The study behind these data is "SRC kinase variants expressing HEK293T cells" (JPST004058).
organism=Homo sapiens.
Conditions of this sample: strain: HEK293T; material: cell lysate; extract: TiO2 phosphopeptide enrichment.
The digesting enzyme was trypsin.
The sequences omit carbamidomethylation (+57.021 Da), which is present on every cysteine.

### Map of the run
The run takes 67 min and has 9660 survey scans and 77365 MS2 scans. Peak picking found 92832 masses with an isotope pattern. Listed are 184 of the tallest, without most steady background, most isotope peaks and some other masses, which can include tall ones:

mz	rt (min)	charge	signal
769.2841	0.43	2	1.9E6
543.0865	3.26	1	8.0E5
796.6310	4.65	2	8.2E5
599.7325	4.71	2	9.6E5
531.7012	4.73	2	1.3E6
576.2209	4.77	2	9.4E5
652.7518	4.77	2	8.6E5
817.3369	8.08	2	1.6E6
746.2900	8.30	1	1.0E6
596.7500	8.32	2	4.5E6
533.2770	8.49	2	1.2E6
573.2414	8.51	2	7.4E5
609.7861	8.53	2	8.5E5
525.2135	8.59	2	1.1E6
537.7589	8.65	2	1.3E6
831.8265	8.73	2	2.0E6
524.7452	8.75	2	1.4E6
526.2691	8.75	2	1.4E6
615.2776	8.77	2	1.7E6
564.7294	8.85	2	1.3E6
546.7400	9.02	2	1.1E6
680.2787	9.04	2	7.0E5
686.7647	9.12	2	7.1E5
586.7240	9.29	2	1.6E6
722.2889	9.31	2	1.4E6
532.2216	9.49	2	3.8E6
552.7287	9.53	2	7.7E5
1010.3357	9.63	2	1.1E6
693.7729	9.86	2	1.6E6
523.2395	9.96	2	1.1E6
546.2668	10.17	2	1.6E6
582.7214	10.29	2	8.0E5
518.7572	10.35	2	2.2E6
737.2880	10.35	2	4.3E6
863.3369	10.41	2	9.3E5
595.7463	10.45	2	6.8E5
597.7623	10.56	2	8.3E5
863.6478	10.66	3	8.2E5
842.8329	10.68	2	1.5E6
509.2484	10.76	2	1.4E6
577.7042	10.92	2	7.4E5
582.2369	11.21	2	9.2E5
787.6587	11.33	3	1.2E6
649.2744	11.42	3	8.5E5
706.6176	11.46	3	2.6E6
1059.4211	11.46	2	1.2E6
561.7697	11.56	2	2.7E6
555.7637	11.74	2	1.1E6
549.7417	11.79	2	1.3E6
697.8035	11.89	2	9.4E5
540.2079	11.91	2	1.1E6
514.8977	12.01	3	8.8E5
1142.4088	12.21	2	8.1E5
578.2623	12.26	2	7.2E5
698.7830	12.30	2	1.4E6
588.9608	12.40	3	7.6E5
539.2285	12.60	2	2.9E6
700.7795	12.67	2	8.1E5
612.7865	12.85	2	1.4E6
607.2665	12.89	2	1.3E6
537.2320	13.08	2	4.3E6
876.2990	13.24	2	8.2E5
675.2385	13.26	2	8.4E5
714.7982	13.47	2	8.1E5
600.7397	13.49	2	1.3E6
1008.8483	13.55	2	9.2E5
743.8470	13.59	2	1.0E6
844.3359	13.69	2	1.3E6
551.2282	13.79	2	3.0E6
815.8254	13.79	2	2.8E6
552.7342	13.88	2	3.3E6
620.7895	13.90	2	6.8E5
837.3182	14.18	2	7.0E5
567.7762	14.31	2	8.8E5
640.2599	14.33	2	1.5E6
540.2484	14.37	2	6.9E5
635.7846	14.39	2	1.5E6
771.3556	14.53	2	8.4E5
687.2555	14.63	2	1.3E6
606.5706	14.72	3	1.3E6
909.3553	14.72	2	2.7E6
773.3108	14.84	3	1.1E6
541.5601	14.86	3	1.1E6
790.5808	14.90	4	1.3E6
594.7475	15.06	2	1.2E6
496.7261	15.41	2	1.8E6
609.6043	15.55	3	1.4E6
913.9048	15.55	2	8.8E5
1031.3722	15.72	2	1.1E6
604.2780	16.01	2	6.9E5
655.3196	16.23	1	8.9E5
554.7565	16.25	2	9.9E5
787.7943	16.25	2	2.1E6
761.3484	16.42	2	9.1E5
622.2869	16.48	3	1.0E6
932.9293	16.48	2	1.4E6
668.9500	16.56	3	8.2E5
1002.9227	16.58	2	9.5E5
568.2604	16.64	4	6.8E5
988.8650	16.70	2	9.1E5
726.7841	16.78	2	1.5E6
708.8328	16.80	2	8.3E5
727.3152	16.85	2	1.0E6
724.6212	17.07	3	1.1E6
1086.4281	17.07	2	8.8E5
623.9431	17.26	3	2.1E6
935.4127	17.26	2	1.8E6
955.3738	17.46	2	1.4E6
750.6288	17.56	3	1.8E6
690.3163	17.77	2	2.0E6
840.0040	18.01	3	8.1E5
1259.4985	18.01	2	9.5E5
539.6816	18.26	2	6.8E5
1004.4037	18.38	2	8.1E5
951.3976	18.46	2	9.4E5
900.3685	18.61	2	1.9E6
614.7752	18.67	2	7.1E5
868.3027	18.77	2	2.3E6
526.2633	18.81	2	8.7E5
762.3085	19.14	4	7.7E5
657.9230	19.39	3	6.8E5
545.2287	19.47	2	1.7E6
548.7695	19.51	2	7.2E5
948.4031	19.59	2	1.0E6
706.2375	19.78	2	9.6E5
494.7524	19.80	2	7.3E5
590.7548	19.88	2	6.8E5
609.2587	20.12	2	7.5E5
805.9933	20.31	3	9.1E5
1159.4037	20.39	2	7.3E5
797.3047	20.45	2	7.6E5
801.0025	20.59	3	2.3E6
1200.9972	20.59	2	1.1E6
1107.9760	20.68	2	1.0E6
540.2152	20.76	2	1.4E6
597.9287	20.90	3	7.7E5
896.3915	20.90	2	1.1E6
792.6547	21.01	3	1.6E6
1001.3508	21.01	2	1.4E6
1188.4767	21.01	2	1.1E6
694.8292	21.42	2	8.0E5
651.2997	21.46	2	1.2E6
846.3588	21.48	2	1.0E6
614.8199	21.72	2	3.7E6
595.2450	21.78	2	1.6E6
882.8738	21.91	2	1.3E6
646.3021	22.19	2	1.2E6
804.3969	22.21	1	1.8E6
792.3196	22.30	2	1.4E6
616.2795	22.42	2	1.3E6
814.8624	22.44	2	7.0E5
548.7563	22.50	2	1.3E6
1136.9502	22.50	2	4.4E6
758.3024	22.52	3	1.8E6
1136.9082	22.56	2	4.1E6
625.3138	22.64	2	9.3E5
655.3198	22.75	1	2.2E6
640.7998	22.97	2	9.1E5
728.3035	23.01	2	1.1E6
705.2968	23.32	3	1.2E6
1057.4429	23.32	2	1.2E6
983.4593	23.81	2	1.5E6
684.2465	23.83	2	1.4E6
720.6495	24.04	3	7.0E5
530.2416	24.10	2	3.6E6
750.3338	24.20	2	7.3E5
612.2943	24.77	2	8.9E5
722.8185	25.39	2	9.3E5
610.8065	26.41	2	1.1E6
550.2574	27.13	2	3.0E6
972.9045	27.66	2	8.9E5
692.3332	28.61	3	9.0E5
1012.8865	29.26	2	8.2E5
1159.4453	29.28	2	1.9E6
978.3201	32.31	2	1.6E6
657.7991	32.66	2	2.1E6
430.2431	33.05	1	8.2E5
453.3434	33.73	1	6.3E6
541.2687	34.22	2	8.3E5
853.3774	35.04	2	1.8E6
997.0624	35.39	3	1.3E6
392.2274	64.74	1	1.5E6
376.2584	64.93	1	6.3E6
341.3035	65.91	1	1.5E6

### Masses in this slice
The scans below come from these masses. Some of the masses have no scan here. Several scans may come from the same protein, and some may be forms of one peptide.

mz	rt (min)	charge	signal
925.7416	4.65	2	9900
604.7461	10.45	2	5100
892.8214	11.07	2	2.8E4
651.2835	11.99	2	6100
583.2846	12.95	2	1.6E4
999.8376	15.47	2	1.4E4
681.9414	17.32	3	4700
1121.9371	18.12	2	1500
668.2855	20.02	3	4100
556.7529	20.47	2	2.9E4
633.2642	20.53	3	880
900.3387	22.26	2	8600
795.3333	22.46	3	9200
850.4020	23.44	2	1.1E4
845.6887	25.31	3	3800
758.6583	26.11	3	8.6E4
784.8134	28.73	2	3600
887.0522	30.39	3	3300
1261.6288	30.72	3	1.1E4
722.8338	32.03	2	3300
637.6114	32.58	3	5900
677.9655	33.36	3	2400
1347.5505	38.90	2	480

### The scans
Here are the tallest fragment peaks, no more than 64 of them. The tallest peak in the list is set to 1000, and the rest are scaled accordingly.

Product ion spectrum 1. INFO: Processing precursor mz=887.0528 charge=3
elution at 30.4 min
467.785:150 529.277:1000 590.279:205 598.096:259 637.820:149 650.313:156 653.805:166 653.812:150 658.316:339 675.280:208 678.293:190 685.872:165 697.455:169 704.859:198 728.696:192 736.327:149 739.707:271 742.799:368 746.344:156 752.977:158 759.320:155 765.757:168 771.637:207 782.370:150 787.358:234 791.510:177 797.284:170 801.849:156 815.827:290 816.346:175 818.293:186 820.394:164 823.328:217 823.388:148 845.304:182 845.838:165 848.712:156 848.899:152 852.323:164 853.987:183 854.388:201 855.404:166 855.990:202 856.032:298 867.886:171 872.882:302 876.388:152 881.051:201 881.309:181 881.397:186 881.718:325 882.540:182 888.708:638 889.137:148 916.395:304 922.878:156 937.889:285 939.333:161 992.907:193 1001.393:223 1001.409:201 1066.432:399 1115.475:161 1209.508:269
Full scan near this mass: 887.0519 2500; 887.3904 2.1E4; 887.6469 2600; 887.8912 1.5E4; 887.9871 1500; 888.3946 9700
Ranked matches:
- LESTARPSESS(ph)EEFLEEEPEQR (0.15)
- LESTARPSES(ph)SEEFLEEEPEQR (0.15)
- LESTARPS(ph)ESSEEFLEEEPEQR (0.15)
- LES(ph)TARPSESSEEFLEEEPEQR (0.10)
Same sequence; the site is what is uncertain.
Annotated peaks, assuming the first: 529.277 is y4, 658.316 is y5, 787.358 is y6, 815.827 is b14²⁺, 823.388 is b15-H3PO4²⁺, 854.388 is precursor-H3PO4³⁺, 881.051 is precursor-H2O³⁺, 916.395 is y7, 992.907 is b17-NH3²⁺, 1001.409 is b17²⁺

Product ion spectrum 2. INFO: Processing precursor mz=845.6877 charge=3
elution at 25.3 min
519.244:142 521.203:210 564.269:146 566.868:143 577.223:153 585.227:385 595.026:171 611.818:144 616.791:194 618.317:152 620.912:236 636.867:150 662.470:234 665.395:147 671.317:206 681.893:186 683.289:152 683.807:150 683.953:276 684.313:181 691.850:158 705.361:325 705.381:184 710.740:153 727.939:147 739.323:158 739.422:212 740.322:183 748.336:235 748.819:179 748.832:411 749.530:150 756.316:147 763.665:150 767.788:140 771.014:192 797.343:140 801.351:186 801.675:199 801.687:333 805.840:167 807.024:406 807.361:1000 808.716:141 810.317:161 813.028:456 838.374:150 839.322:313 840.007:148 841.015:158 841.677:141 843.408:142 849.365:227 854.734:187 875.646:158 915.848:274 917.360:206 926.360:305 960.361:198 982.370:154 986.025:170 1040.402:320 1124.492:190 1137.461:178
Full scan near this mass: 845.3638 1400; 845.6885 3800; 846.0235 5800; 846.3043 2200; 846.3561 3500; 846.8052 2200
Ranked matches:
- KLDFNSPGGSS(ph)PVENSDCSTNSR (0.60)
- KLDFNSPGGS(ph)SPVENSDCSTNSR (0.25)
- KLDFNS(ph)PGGSSPVENSDCSTNSR (0.05)
Same sequence; the site is what is uncertain.
Annotated peaks, assuming the first: 564.269 is y5, 577.223 is b11-NH3²⁺, 585.227 is y10²⁺, 618.317 is b5, 683.289 is y12²⁺, 683.807 is b13²⁺, 684.313 is b13²⁺ 13C, 705.361 is b6, 739.323 is b14-H2O²⁺, 748.336 is b14²⁺, 748.832 is b14²⁺ 13C, 810.317 is y14²⁺, 813.028 is precursor-H3PO4³⁺, 839.322 is y7, 840.007 is precursor-NH3³⁺, 915.848 is y17²⁺, 926.360 is y8, 1040.402 is y9, 1137.461 is b21²⁺

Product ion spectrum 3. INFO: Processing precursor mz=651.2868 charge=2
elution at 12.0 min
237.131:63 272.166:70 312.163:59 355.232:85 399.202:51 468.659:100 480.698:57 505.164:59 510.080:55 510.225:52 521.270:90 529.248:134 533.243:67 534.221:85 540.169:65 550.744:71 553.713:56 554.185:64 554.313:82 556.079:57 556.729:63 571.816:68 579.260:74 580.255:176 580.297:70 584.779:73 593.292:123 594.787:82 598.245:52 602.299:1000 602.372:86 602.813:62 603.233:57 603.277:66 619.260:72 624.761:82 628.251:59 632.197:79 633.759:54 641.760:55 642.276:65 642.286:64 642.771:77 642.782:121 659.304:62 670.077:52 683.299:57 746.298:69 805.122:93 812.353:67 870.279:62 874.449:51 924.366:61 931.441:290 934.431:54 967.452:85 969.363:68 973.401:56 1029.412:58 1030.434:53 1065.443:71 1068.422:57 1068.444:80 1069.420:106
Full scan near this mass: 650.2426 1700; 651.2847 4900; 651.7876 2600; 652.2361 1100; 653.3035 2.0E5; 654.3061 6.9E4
Ranked matches:
- GSKGS(ph)EEDVVSK (0.95)
Annotated peaks: 312.163 is b4-H2O, 399.202 is b5-H3PO4, 529.248 is b11-H3PO4²⁺, 579.260 is y10²⁺, 602.299 is precursor-H3PO4²⁺, 642.276 is precursor-H2O²⁺, 642.771 is precursor-NH3²⁺, 870.279 is b8, 931.441 is y9-H3PO4, 969.363 is b9, 1029.412 is y9, 1068.422 is b10

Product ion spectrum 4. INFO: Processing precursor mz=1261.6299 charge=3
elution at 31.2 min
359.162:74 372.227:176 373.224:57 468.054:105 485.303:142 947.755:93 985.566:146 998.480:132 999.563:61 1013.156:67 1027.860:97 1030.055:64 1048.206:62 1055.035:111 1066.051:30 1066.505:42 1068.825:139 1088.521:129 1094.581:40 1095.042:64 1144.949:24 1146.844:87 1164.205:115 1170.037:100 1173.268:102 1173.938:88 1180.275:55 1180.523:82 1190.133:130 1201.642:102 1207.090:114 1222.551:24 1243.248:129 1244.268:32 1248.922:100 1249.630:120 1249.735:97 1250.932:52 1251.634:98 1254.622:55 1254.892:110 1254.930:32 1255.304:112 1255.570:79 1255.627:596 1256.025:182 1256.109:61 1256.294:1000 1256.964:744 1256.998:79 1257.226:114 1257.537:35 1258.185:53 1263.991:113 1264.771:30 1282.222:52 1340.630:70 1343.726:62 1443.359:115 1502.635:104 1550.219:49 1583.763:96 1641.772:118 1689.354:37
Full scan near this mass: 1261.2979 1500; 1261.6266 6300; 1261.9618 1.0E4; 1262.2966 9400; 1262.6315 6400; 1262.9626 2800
Ranked matches: not identified

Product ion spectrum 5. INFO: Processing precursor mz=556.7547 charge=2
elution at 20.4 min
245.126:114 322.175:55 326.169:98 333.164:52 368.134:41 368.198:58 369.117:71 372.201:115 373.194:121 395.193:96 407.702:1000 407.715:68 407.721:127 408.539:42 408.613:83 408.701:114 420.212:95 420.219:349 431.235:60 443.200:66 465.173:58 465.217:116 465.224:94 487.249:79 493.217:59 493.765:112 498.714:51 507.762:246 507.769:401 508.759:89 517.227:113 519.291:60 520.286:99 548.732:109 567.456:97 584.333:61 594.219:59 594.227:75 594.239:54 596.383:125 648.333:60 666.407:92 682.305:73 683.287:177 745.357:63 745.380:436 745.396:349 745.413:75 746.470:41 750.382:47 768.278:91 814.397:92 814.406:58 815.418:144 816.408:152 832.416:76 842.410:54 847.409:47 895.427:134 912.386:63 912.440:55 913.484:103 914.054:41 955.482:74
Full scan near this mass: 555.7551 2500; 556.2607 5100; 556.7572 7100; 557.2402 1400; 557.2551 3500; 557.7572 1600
Ranked matches:
- SIS(ph)PEVSASR (0.85)
- S(ph)ISPEVSASR (0.15)
Same sequence; the site is what is uncertain.
Annotated peaks, assuming the first: 245.126 is y2-NH3, 326.169 is int PEV, 373.194 is y7²⁺, 407.702 is y8-H3PO4²⁺, 420.219 is y4, 465.173 is b4, 507.762 is precursor-H3PO4²⁺, 519.291 is y5, 594.219 is b5, 648.333 is y6, 745.380 is y7, 814.406 is y8-H3PO4, 912.386 is y8

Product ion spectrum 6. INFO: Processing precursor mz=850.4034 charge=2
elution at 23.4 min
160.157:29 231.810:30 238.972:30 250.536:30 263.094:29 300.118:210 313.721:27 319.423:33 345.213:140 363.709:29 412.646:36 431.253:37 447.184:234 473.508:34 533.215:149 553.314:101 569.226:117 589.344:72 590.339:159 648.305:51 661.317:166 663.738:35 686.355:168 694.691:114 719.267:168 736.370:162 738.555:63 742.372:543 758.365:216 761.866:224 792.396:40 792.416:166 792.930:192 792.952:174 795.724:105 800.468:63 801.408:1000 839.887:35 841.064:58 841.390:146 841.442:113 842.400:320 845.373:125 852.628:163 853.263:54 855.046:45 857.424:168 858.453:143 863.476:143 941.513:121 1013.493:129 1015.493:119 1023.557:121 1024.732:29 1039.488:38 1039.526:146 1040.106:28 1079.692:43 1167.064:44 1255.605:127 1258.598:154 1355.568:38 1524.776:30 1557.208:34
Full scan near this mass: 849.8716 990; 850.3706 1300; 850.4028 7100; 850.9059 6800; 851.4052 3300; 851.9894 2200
Ranked matches:
- DTTQSKPVSS(ph)PFPTK (0.80)
- DTTQSKPVS(ph)SPFPTK (0.15)
Same sequence; the site is what is uncertain.
Annotated peaks, assuming the first: 300.118 is b3-H2O, 345.213 is y3, 533.215 is b5, 589.344 is y5, 661.317 is b6, 742.372 is y13²⁺, 758.365 is b7, 801.408 is precursor-H3PO4²⁺, 841.390 is precursor-H2O²⁺, 857.424 is b8, 941.513 is y9-H3PO4, 1013.493 is b10-H3PO4, 1039.488 is y9, 1355.568 is b12

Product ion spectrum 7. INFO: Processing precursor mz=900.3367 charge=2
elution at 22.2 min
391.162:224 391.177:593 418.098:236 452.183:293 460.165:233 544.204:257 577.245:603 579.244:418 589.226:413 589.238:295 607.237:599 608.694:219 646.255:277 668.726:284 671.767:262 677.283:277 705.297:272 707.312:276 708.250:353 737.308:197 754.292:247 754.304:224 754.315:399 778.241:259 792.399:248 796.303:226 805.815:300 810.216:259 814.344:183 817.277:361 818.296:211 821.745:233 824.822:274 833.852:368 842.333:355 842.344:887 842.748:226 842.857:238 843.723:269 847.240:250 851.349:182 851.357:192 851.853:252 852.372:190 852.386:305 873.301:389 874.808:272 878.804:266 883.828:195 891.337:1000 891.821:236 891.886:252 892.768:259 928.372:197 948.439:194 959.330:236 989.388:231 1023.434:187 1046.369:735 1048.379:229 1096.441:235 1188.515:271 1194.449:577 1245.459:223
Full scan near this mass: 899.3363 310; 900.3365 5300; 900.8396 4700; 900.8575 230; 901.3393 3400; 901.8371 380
Ranked matches:
- FQDSEFSSS(ph)QGEDEK (0.65)
- FQDSEFSS(ph)SQGEDEK (0.30)
- FQDSEFS(ph)SSQGEDEK (0.05)
Same sequence; the site is what is uncertain.
Annotated peaks, assuming the first: 391.162 is b3, 391.177 is y3, 460.165 is int QDSE, 577.245 is y5, 579.244 is a5, 589.226 is b5-H2O, 607.237 is b5, 705.297 is y6, 754.304 is b6, 818.296 is y14-NH3²⁺, 851.349 is precursor-H3PO4²⁺, 851.853 is precursor-H3PO4²⁺ 13C, 891.337 is precursor-H2O²⁺, 891.821 is precursor-NH3²⁺, 928.372 is b8, 959.330 is y8, 1046.369 is y9

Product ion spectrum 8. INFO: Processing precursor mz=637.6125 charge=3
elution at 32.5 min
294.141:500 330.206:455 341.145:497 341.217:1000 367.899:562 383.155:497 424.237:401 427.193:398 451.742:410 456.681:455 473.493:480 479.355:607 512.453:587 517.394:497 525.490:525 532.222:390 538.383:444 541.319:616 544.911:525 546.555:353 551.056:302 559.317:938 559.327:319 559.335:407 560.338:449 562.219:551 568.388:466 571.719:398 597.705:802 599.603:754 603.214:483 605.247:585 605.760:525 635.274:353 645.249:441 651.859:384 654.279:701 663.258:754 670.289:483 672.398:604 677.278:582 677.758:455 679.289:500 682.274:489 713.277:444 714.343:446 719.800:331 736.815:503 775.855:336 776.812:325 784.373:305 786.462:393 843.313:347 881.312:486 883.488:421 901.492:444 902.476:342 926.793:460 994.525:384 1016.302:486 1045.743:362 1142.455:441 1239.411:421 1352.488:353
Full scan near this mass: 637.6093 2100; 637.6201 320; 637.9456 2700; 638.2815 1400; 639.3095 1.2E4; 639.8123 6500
Ranked matches:
- RTPS(ph)DDEEDNLFAPPK (0.50)
- RT(ph)PSDDEEDNLFAPPK (0.45)
Same sequence; the site is what is uncertain.
Annotated peaks, assuming the first: 341.217 is y3, 424.237 is b4-H3PO4, 456.681 is b8-H3PO4²⁺, 559.327 is y5, 654.279 is b6-H3PO4, 672.398 is y6, 736.815 is b13-H3PO4²⁺, 776.812 is b13-H2O²⁺, 786.462 is y7, 881.312 is b7, 901.492 is y8, 1239.411 is b10, 1352.488 is b11

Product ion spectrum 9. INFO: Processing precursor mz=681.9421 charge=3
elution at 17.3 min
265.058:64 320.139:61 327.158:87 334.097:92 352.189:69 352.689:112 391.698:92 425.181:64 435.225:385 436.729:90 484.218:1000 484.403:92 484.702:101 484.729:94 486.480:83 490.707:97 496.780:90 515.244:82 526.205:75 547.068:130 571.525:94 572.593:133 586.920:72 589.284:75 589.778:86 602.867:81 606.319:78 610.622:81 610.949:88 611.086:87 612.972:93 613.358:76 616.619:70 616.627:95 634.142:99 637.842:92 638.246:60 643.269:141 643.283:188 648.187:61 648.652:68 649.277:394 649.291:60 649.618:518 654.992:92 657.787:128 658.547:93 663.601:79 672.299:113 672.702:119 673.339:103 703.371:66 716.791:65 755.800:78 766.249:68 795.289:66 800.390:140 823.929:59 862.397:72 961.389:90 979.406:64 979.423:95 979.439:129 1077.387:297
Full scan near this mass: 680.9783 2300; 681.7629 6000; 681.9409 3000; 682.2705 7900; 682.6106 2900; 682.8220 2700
Ranked matches:
- T(ph)SSKESS(ph)PIPS(ph)PTSDRK (0.20)
- TS(ph)SKESS(ph)PIPS(ph)PTSDRK (0.15)
- TSS(ph)KESS(ph)PIPS(ph)PTSDRK (0.15)
- TSSKES(ph)S(ph)PIPS(ph)PTSDRK (0.10)
Same sequence; the site is what is uncertain.
Annotated peaks, assuming the first: 352.189 is y6²⁺, 435.225 is y8-H3PO4²⁺, 484.218 is y8²⁺, 515.244 is b5-H3PO4, 589.284 is y10²⁺, 606.319 is y5, 649.277 is precursor-H3PO4³⁺, 703.371 is y6, 979.406 is b9-H3PO4, 1077.387 is b9

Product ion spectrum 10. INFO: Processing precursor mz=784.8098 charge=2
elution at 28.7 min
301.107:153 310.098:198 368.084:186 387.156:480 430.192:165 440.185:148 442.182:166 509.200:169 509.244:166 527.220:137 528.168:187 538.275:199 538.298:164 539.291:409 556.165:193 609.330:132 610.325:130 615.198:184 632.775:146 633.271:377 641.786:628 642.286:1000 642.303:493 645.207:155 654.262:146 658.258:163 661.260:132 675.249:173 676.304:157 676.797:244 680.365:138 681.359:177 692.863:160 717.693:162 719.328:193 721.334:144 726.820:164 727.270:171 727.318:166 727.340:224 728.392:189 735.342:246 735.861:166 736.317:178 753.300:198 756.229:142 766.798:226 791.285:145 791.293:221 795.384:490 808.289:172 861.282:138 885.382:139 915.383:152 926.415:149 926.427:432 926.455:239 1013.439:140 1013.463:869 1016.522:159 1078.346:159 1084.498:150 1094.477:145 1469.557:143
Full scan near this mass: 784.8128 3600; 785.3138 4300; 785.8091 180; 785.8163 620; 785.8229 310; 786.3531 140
Ranked matches:
- TSS(ph)EASMDAAYLDK (0.85)
- TS(ph)SEASMDAAYLDK (0.05)
Same sequence; the site is what is uncertain.
Annotated peaks, assuming the first: 368.084 is int S(ph)EA, 387.156 is b4-H3PO4, 528.168 is a5, 556.165 is b5, 609.330 is y5, 641.786 is y12-H3PO4²⁺, 680.365 is y6, 756.229 is b7-H2O, 791.285 is b8-H3PO4, 795.384 is y7, 926.427 is y8, 1013.463 is y9, 1084.498 is y10

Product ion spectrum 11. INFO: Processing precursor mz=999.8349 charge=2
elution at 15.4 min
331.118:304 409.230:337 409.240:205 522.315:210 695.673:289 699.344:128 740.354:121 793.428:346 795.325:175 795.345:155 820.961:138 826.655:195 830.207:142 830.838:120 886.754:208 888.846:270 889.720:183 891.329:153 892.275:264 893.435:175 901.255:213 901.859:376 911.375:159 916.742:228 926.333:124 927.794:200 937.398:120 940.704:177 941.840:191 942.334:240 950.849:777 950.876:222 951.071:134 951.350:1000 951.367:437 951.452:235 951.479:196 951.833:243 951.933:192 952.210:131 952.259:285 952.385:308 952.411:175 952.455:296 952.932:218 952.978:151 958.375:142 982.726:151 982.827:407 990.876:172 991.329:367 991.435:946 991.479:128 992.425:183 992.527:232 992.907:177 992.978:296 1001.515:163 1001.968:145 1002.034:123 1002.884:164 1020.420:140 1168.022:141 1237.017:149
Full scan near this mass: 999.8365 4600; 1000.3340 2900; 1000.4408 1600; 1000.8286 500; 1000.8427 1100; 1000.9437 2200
Ranked matches: not identified

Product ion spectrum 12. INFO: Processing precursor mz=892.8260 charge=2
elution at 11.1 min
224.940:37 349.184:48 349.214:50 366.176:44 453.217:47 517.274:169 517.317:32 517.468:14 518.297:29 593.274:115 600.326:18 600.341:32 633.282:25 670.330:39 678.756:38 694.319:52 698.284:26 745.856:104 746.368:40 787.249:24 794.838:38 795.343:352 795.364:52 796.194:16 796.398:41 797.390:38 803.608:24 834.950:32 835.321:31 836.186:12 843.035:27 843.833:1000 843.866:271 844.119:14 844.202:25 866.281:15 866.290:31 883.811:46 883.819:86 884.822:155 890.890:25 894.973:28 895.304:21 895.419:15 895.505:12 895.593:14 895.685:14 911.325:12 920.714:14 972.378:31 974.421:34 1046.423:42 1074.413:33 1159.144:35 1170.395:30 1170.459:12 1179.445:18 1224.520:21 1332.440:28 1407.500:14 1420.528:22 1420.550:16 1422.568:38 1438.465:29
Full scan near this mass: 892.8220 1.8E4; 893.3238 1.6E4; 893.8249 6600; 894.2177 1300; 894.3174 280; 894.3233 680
Ranked matches:
- HEVSAS(ph)TQS(ph)T(ph)PASSR (0.75)
- HEVSAST(ph)QS(ph)T(ph)PASSR (0.15)
Same sequence; the site is what is uncertain.
Annotated peaks, assuming the first: 349.184 is y3, 366.176 is b3, 453.217 is b4, 517.274 is y5, 593.274 is b6-H3PO4, 694.319 is b7-H3PO4, 698.284 is y6, 843.833 is precursor-H3PO4²⁺, 883.811 is precursor-H2O²⁺, 1170.395 is b10-H3PO4, 1332.440 is y11, 1420.550 is y13-H3PO4

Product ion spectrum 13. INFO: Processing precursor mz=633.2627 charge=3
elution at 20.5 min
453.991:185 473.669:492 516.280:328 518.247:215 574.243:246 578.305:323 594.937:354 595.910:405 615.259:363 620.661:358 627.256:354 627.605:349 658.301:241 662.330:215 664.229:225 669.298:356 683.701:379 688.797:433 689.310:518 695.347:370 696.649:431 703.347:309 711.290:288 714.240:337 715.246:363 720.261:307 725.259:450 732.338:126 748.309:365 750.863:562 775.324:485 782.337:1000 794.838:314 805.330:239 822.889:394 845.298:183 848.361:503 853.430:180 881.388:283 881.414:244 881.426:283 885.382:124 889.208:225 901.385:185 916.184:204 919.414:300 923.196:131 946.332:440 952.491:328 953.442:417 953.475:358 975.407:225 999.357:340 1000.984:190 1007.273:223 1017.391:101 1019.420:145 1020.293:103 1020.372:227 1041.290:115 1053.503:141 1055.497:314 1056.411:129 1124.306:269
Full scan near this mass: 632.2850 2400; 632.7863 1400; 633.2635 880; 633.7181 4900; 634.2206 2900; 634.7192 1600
Ranked matches:
- AHLGSSDNVATMS(ph)NEER (0.90)
Annotated peaks: 473.669 is y7²⁺, 518.247 is b11-H2O²⁺, 627.256 is precursor-H2O³⁺, 711.290 is y13-H3PO4²⁺, 714.240 is y5, 782.337 is b8, 845.298 is y6, 848.361 is y7-H3PO4, 881.414 is b9, 946.332 is y7, 999.357 is y8-H2O, 1017.391 is y8, 1053.503 is b11

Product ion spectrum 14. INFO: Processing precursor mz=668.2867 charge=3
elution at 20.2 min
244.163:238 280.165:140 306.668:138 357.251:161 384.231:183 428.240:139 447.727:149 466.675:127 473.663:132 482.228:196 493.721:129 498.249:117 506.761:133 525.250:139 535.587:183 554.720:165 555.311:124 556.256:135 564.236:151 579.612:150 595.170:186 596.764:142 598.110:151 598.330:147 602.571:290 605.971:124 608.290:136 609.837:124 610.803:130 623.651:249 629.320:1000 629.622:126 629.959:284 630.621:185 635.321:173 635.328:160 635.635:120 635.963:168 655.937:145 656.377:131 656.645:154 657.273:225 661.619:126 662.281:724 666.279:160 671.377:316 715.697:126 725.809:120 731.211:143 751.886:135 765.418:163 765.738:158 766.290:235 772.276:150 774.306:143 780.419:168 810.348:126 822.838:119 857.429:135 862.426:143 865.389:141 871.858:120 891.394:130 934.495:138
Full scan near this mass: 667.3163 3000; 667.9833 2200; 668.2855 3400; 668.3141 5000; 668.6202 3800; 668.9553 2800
Ranked matches:
- QEEEDRDS(ph)PGPQVPDPK (0.90)
Annotated peaks: 244.163 is y2, 555.311 is y5, 635.635 is precursor-H3PO4³⁺, 635.963 is precursor-H3PO4³⁺ 13C, 662.281 is precursor-H2O³⁺, 774.306 is b13²⁺, 780.419 is y7, 822.838 is b14²⁺, 934.495 is y9

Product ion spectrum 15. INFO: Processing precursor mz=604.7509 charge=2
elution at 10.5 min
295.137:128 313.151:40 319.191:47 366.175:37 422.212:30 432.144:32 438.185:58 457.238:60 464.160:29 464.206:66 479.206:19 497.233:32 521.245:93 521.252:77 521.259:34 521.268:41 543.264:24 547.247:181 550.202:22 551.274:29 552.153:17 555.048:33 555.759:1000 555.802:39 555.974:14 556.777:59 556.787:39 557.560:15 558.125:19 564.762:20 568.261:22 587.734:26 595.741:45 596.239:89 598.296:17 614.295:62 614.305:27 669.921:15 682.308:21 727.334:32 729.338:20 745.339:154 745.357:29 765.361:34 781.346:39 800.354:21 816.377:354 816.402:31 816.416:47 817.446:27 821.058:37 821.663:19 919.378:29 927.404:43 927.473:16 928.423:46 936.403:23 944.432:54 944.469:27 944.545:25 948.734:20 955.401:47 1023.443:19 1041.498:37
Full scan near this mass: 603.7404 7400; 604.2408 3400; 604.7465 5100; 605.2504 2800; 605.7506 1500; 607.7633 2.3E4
Ranked matches:
- S(ph)PQAMASHGSR (0.99)
Annotated peaks: 295.137 is b3-H3PO4, 366.175 is b4-H3PO4, 464.160 is b4, 464.206 is y9-NH3²⁺, 521.245 is y10²⁺, 543.264 is y5, 555.759 is precursor-H3PO4²⁺, 568.261 is b6-H3PO4, 595.741 is precursor-H2O²⁺, 596.239 is precursor-NH3²⁺, 614.305 is y6, 727.334 is y7-H2O, 745.339 is y7, 816.377 is y8, 927.404 is y9-NH3, 936.403 is b10-H3PO4, 944.432 is y9, 1041.498 is y10

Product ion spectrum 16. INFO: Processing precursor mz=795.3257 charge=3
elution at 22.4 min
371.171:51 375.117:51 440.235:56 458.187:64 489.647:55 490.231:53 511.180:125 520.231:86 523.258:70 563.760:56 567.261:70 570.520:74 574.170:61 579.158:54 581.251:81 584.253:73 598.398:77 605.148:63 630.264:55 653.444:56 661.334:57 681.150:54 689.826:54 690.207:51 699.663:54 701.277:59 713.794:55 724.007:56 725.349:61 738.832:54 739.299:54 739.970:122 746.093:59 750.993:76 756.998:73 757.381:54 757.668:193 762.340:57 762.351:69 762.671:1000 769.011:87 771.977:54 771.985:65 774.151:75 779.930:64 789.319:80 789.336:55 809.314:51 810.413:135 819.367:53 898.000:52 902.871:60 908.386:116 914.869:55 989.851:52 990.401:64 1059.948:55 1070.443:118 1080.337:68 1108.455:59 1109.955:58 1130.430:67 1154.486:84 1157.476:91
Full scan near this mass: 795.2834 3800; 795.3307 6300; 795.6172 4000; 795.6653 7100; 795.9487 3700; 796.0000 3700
Ranked matches:
- APDSTLRS(ph)PSS(ph)PIHEEDEEK (0.50)
- APDSTLRS(ph)PS(ph)SPIHEEDEEK (0.20)
- APDS(ph)TLRSPSS(ph)PIHEEDEEK (0.10)
Same sequence; the site is what is uncertain.
Annotated peaks, assuming the first: 458.187 is y7²⁺, 511.180 is int HEED, 520.231 is y4, 581.251 is b11-H3PO4²⁺, 689.826 is y12-H3PO4²⁺, 739.299 is y18³⁺, 762.671 is precursor-H3PO4³⁺, 789.319 is precursor-H2O³⁺, 810.413 is b8-H3PO4, 819.367 is b15-H3PO4²⁺, 908.386 is b8, 990.401 is b17²⁺, 1070.443 is b19-H3PO4²⁺, 1108.455 is y18²⁺

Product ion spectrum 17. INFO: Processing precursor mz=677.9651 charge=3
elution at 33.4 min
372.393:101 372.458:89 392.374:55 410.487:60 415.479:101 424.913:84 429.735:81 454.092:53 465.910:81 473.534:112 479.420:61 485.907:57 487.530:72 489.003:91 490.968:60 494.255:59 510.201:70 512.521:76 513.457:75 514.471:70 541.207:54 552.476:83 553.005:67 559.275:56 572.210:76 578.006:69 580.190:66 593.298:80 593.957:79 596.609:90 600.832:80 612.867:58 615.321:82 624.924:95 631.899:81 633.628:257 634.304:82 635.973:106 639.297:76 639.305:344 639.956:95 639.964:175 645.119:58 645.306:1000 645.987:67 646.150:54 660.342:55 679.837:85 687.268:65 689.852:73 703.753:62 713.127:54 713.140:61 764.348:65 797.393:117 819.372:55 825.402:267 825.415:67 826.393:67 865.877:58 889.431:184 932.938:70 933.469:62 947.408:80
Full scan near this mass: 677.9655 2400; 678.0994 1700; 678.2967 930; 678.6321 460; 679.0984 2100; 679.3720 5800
Ranked matches:
- S(ph)SQGSEFLEEPDKLEEK (0.70)
- SS(ph)QGSEFLEEPDKLEEK (0.20)
Same sequence; the site is what is uncertain.
Annotated peaks, assuming the first: 429.735 is y7²⁺, 494.255 is y8²⁺, 615.321 is y10²⁺, 645.306 is precursor-H3PO4³⁺, 825.402 is y14²⁺, 889.431 is y15²⁺, 932.938 is y16²⁺, 947.408 is b9-H3PO4

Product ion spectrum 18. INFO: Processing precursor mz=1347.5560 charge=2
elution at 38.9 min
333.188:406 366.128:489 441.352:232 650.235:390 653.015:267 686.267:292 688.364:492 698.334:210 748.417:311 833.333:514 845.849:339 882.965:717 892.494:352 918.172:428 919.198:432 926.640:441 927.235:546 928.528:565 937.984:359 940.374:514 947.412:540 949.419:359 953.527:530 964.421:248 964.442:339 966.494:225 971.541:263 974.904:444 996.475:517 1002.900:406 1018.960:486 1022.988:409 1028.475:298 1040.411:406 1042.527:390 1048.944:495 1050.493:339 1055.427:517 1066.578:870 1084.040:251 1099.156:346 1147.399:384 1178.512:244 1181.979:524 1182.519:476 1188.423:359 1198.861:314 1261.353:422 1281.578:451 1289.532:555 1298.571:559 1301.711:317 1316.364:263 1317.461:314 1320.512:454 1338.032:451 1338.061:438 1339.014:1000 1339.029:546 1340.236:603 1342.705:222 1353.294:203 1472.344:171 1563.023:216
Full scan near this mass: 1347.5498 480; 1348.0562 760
Ranked matches:
- ESSSPESFITEEVDESSS(ph)PQQGTR with an M+1 precursor (0.30)
- ESSSPESFITEEVDES(ph)SSPQQGTR with an M+1 precursor (0.15)
- ESSSPESFITEEVDESS(ph)SPQQGTR with an M+1 precursor (0.10)
Same sequence; the site is what is uncertain.
Annotated peaks, assuming the first: 333.188 is y3, 686.267 is b7-H2O, 833.333 is b8-H2O, 940.374 is y8, 964.421 is b9, 1338.061 is precursor-H2O²⁺

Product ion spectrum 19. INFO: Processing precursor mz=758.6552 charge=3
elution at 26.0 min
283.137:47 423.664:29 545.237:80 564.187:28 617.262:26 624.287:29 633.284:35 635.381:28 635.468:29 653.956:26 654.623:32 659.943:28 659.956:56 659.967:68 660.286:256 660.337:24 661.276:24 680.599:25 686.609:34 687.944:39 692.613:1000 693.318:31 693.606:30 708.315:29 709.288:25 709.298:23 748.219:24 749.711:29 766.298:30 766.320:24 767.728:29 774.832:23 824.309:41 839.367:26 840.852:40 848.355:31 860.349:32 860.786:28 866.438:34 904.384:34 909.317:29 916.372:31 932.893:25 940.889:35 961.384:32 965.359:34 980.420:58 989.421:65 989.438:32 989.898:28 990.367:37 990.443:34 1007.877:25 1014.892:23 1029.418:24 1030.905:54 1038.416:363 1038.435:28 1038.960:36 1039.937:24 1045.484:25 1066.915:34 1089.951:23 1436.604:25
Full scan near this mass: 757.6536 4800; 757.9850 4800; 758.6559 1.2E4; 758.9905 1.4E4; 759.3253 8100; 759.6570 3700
Ranked matches:
- VVPGQFDDADSSDS(ph)ENRDLK (0.50)
- VVPGQFDDADSS(ph)DSENRDLK (0.30)
- VVPGQFDDADS(ph)SDSENRDLK (0.20)
Same sequence; the site is what is uncertain.
Annotated peaks, assuming the first: 545.237 is int PGQFD, 624.287 is y11-H3PO4²⁺, 692.613 is y18³⁺, 766.298 is y13²⁺, 774.832 is y14-H3PO4²⁺, 848.355 is y15-H3PO4²⁺, 940.889 is y17-H3PO4²⁺, 961.384 is y16²⁺, 989.421 is y18-H3PO4²⁺, 989.898 is y17²⁺, 1007.877 is b18²⁺, 1029.418 is y18-H2O²⁺, 1038.416 is y18²⁺, 1038.960 is y19-H3PO4²⁺, 1045.484 is y9-H3PO4

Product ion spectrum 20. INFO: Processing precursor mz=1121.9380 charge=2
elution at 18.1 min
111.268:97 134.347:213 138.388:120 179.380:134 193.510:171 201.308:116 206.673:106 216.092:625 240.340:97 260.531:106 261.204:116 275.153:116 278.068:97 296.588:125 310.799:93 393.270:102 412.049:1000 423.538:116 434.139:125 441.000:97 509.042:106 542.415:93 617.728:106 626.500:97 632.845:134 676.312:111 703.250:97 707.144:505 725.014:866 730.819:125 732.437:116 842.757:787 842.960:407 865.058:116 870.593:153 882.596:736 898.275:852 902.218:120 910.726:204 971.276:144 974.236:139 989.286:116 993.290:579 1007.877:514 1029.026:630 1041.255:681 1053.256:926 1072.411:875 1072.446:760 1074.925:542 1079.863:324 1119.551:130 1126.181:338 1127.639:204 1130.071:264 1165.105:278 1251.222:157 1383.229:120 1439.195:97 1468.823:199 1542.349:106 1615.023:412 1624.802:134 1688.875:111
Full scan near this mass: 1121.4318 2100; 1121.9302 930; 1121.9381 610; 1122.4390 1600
Ranked matches:
- YFDEGRGS(ph)CPFGGNCFYK with an M+2 precursor (0.35)
- YFDEGRGSCPFGGNCFY(ph)K with an M+2 precursor (0.05)
Same sequence; the site is what is uncertain.
Annotated peaks, assuming the first: 1072.446 is y9-NH3

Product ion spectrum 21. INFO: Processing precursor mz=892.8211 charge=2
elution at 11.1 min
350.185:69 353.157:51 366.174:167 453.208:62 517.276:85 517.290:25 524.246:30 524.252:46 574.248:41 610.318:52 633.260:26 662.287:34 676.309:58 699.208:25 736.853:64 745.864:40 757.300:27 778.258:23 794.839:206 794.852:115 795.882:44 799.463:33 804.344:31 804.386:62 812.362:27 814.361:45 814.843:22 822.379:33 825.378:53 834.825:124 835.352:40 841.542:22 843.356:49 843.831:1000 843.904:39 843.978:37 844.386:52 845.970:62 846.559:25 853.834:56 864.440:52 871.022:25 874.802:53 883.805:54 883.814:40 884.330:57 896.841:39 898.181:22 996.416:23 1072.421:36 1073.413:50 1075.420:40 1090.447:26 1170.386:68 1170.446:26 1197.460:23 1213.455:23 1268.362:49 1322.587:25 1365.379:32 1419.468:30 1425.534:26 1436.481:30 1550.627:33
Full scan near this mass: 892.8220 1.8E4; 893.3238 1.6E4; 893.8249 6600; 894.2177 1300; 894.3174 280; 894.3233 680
Ranked matches:
- HEVSAS(ph)TQS(ph)T(ph)PASSR (0.85)
- HEVSAS(ph)T(ph)QST(ph)PASSR (0.05)
Same sequence; the site is what is uncertain.
Annotated peaks, assuming the first: 366.174 is b3, 453.208 is b4, 517.276 is y5, 524.246 is b5, 822.379 is b8-H3PO4, 843.831 is precursor-H3PO4²⁺, 883.814 is precursor-H2O²⁺, 996.416 is y9-H3PO4, 1170.386 is b10-H3PO4, 1268.362 is b10, 1419.468 is y12, 1425.534 is b13-H3PO4, 1436.481 is b12

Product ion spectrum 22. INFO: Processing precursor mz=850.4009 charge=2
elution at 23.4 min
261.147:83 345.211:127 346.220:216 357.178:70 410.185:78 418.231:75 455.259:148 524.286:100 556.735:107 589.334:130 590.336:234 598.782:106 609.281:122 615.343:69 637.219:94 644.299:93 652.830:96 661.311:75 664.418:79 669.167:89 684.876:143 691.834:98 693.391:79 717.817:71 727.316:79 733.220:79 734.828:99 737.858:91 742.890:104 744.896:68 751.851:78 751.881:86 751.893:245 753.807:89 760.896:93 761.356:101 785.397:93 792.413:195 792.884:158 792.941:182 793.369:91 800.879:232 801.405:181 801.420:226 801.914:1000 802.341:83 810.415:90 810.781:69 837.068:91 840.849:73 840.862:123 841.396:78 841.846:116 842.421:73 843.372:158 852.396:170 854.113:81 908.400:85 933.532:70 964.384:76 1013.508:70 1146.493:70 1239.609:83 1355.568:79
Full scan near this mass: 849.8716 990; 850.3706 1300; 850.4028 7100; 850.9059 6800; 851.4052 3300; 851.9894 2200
Ranked matches:
- DTTQSKPVSS(ph)PFPTK (0.55)
- DTTQSKPVS(ph)SPFPTK (0.15)
Same sequence; the site is what is uncertain.
Annotated peaks, assuming the first: 345.211 is y3, 589.334 is y5, 661.311 is b6, 691.834 is y12²⁺, 717.817 is b13-H2O²⁺, 792.884 is y14²⁺, 801.405 is precursor-H3PO4²⁺, 841.396 is precursor-H2O²⁺, 1355.568 is b12

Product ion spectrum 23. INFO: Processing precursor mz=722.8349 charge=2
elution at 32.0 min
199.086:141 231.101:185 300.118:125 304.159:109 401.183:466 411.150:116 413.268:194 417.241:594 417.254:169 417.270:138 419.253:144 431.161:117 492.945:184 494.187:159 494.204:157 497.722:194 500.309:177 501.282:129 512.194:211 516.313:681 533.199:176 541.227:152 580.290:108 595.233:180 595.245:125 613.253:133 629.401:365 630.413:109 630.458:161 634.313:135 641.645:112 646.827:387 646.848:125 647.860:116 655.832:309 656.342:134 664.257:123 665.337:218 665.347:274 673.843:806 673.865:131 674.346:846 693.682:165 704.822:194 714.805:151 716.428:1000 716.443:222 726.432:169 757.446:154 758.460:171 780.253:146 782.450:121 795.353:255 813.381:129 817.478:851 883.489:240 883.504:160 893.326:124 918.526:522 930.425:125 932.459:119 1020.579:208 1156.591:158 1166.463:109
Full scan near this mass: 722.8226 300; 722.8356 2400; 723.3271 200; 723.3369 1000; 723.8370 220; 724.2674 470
Ranked matches:
- ES(ph)ETTTSLVLER (0.55)
- ESET(ph)TTSLVLER (0.40)
Same sequence; the site is what is uncertain.
Annotated peaks, assuming the first: 304.159 is y2, 417.241 is y3, 501.282 is y9-H2O²⁺, 516.313 is y4, 629.401 is y5, 673.843 is precursor-H3PO4²⁺, 674.346 is precursor-H3PO4²⁺ 13C, 716.428 is y6, 817.478 is y7, 918.526 is y8, 930.425 is b9-H3PO4

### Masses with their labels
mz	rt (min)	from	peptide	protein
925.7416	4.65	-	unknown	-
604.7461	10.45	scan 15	S(ph)PQAMASHGSR	FAT4
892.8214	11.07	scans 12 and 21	HEVSAS(ph)TQS(ph)T(ph)PASSR (site uncertain)	SPTBN1
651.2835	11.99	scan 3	GSKGS(ph)EEDVVSK	OBI1
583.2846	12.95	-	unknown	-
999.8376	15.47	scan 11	unknown	-
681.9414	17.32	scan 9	T(ph)SSKESS(ph)PIPS(ph)PTSDRK (only a guess)	SPTBN1, if the peptide is right
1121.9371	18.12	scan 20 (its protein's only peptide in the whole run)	YFDEGRGS(ph)CPFGGNCFYK with an M+2 precursor (only a guess)	MKRN1, if the peptide is right (rests on one peptide)
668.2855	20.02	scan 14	QEEEDRDS(ph)PGPQVPDPK	PHLDB3
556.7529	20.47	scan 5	SIS(ph)PEVSASR (site uncertain)	ICE1
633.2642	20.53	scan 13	AHLGSSDNVATMS(ph)NEER	FAM169A
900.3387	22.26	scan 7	FQDSEFSSS(ph)QGEDEK (site uncertain)	FAM169A
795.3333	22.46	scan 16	APDSTLRS(ph)PSS(ph)PIHEEDEEK (only a guess)	MGRN1, if the peptide is right
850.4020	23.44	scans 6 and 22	DTTQSKPVSS(ph)PFPTK (site uncertain)	NUP50
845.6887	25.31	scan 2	KLDFNSPGGSS(ph)PVENSDCSTNSR (site uncertain)	ICE1
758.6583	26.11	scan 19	VVPGQFDDADSSDS(ph)ENRDLK (site uncertain)	RIOK1
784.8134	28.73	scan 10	TSS(ph)EASMDAAYLDK (site uncertain)	OBI1
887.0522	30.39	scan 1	LESTARPSESS(ph)EEFLEEEPEQR (only a guess)	FAM169A, if the peptide is right
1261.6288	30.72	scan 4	unknown	-
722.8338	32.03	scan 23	ES(ph)ETTTSLVLER (site uncertain)	SSBP1
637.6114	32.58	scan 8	RTPS(ph)DDEEDNLFAPPK (site uncertain)	WASHC2A (or a close relative)
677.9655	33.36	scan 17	S(ph)SQGSEFLEEPDKLEEK (site uncertain)	OBI1
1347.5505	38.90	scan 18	ESSSPESFITEEVDESSS(ph)PQQGTR with an M+1 precursor (only a guess)	MGRN1, if the peptide is right

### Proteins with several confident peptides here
- Scans 2 and 5: 2 peptides of Little elongation complex subunit 1 (ICE1, Q9Y2F5). These scans cover residues 923-932 and 934-956 of its 2266 residues.
- Scans 3, 10 and 17: 3 peptides of ORC ubiquitin ligase 1 (OBI1, Q5W0B1). These scans cover residues 281-292, 524-537 and 570-586 of its 726 residues.
- Scans 7 and 13: 2 peptides of Soluble lamin-associated protein of 75 kDa (FAM169A, Q9Y6X4). These scans cover residues 342-356 and 522-538 of its 670 residues. Scan 1 may belong here too.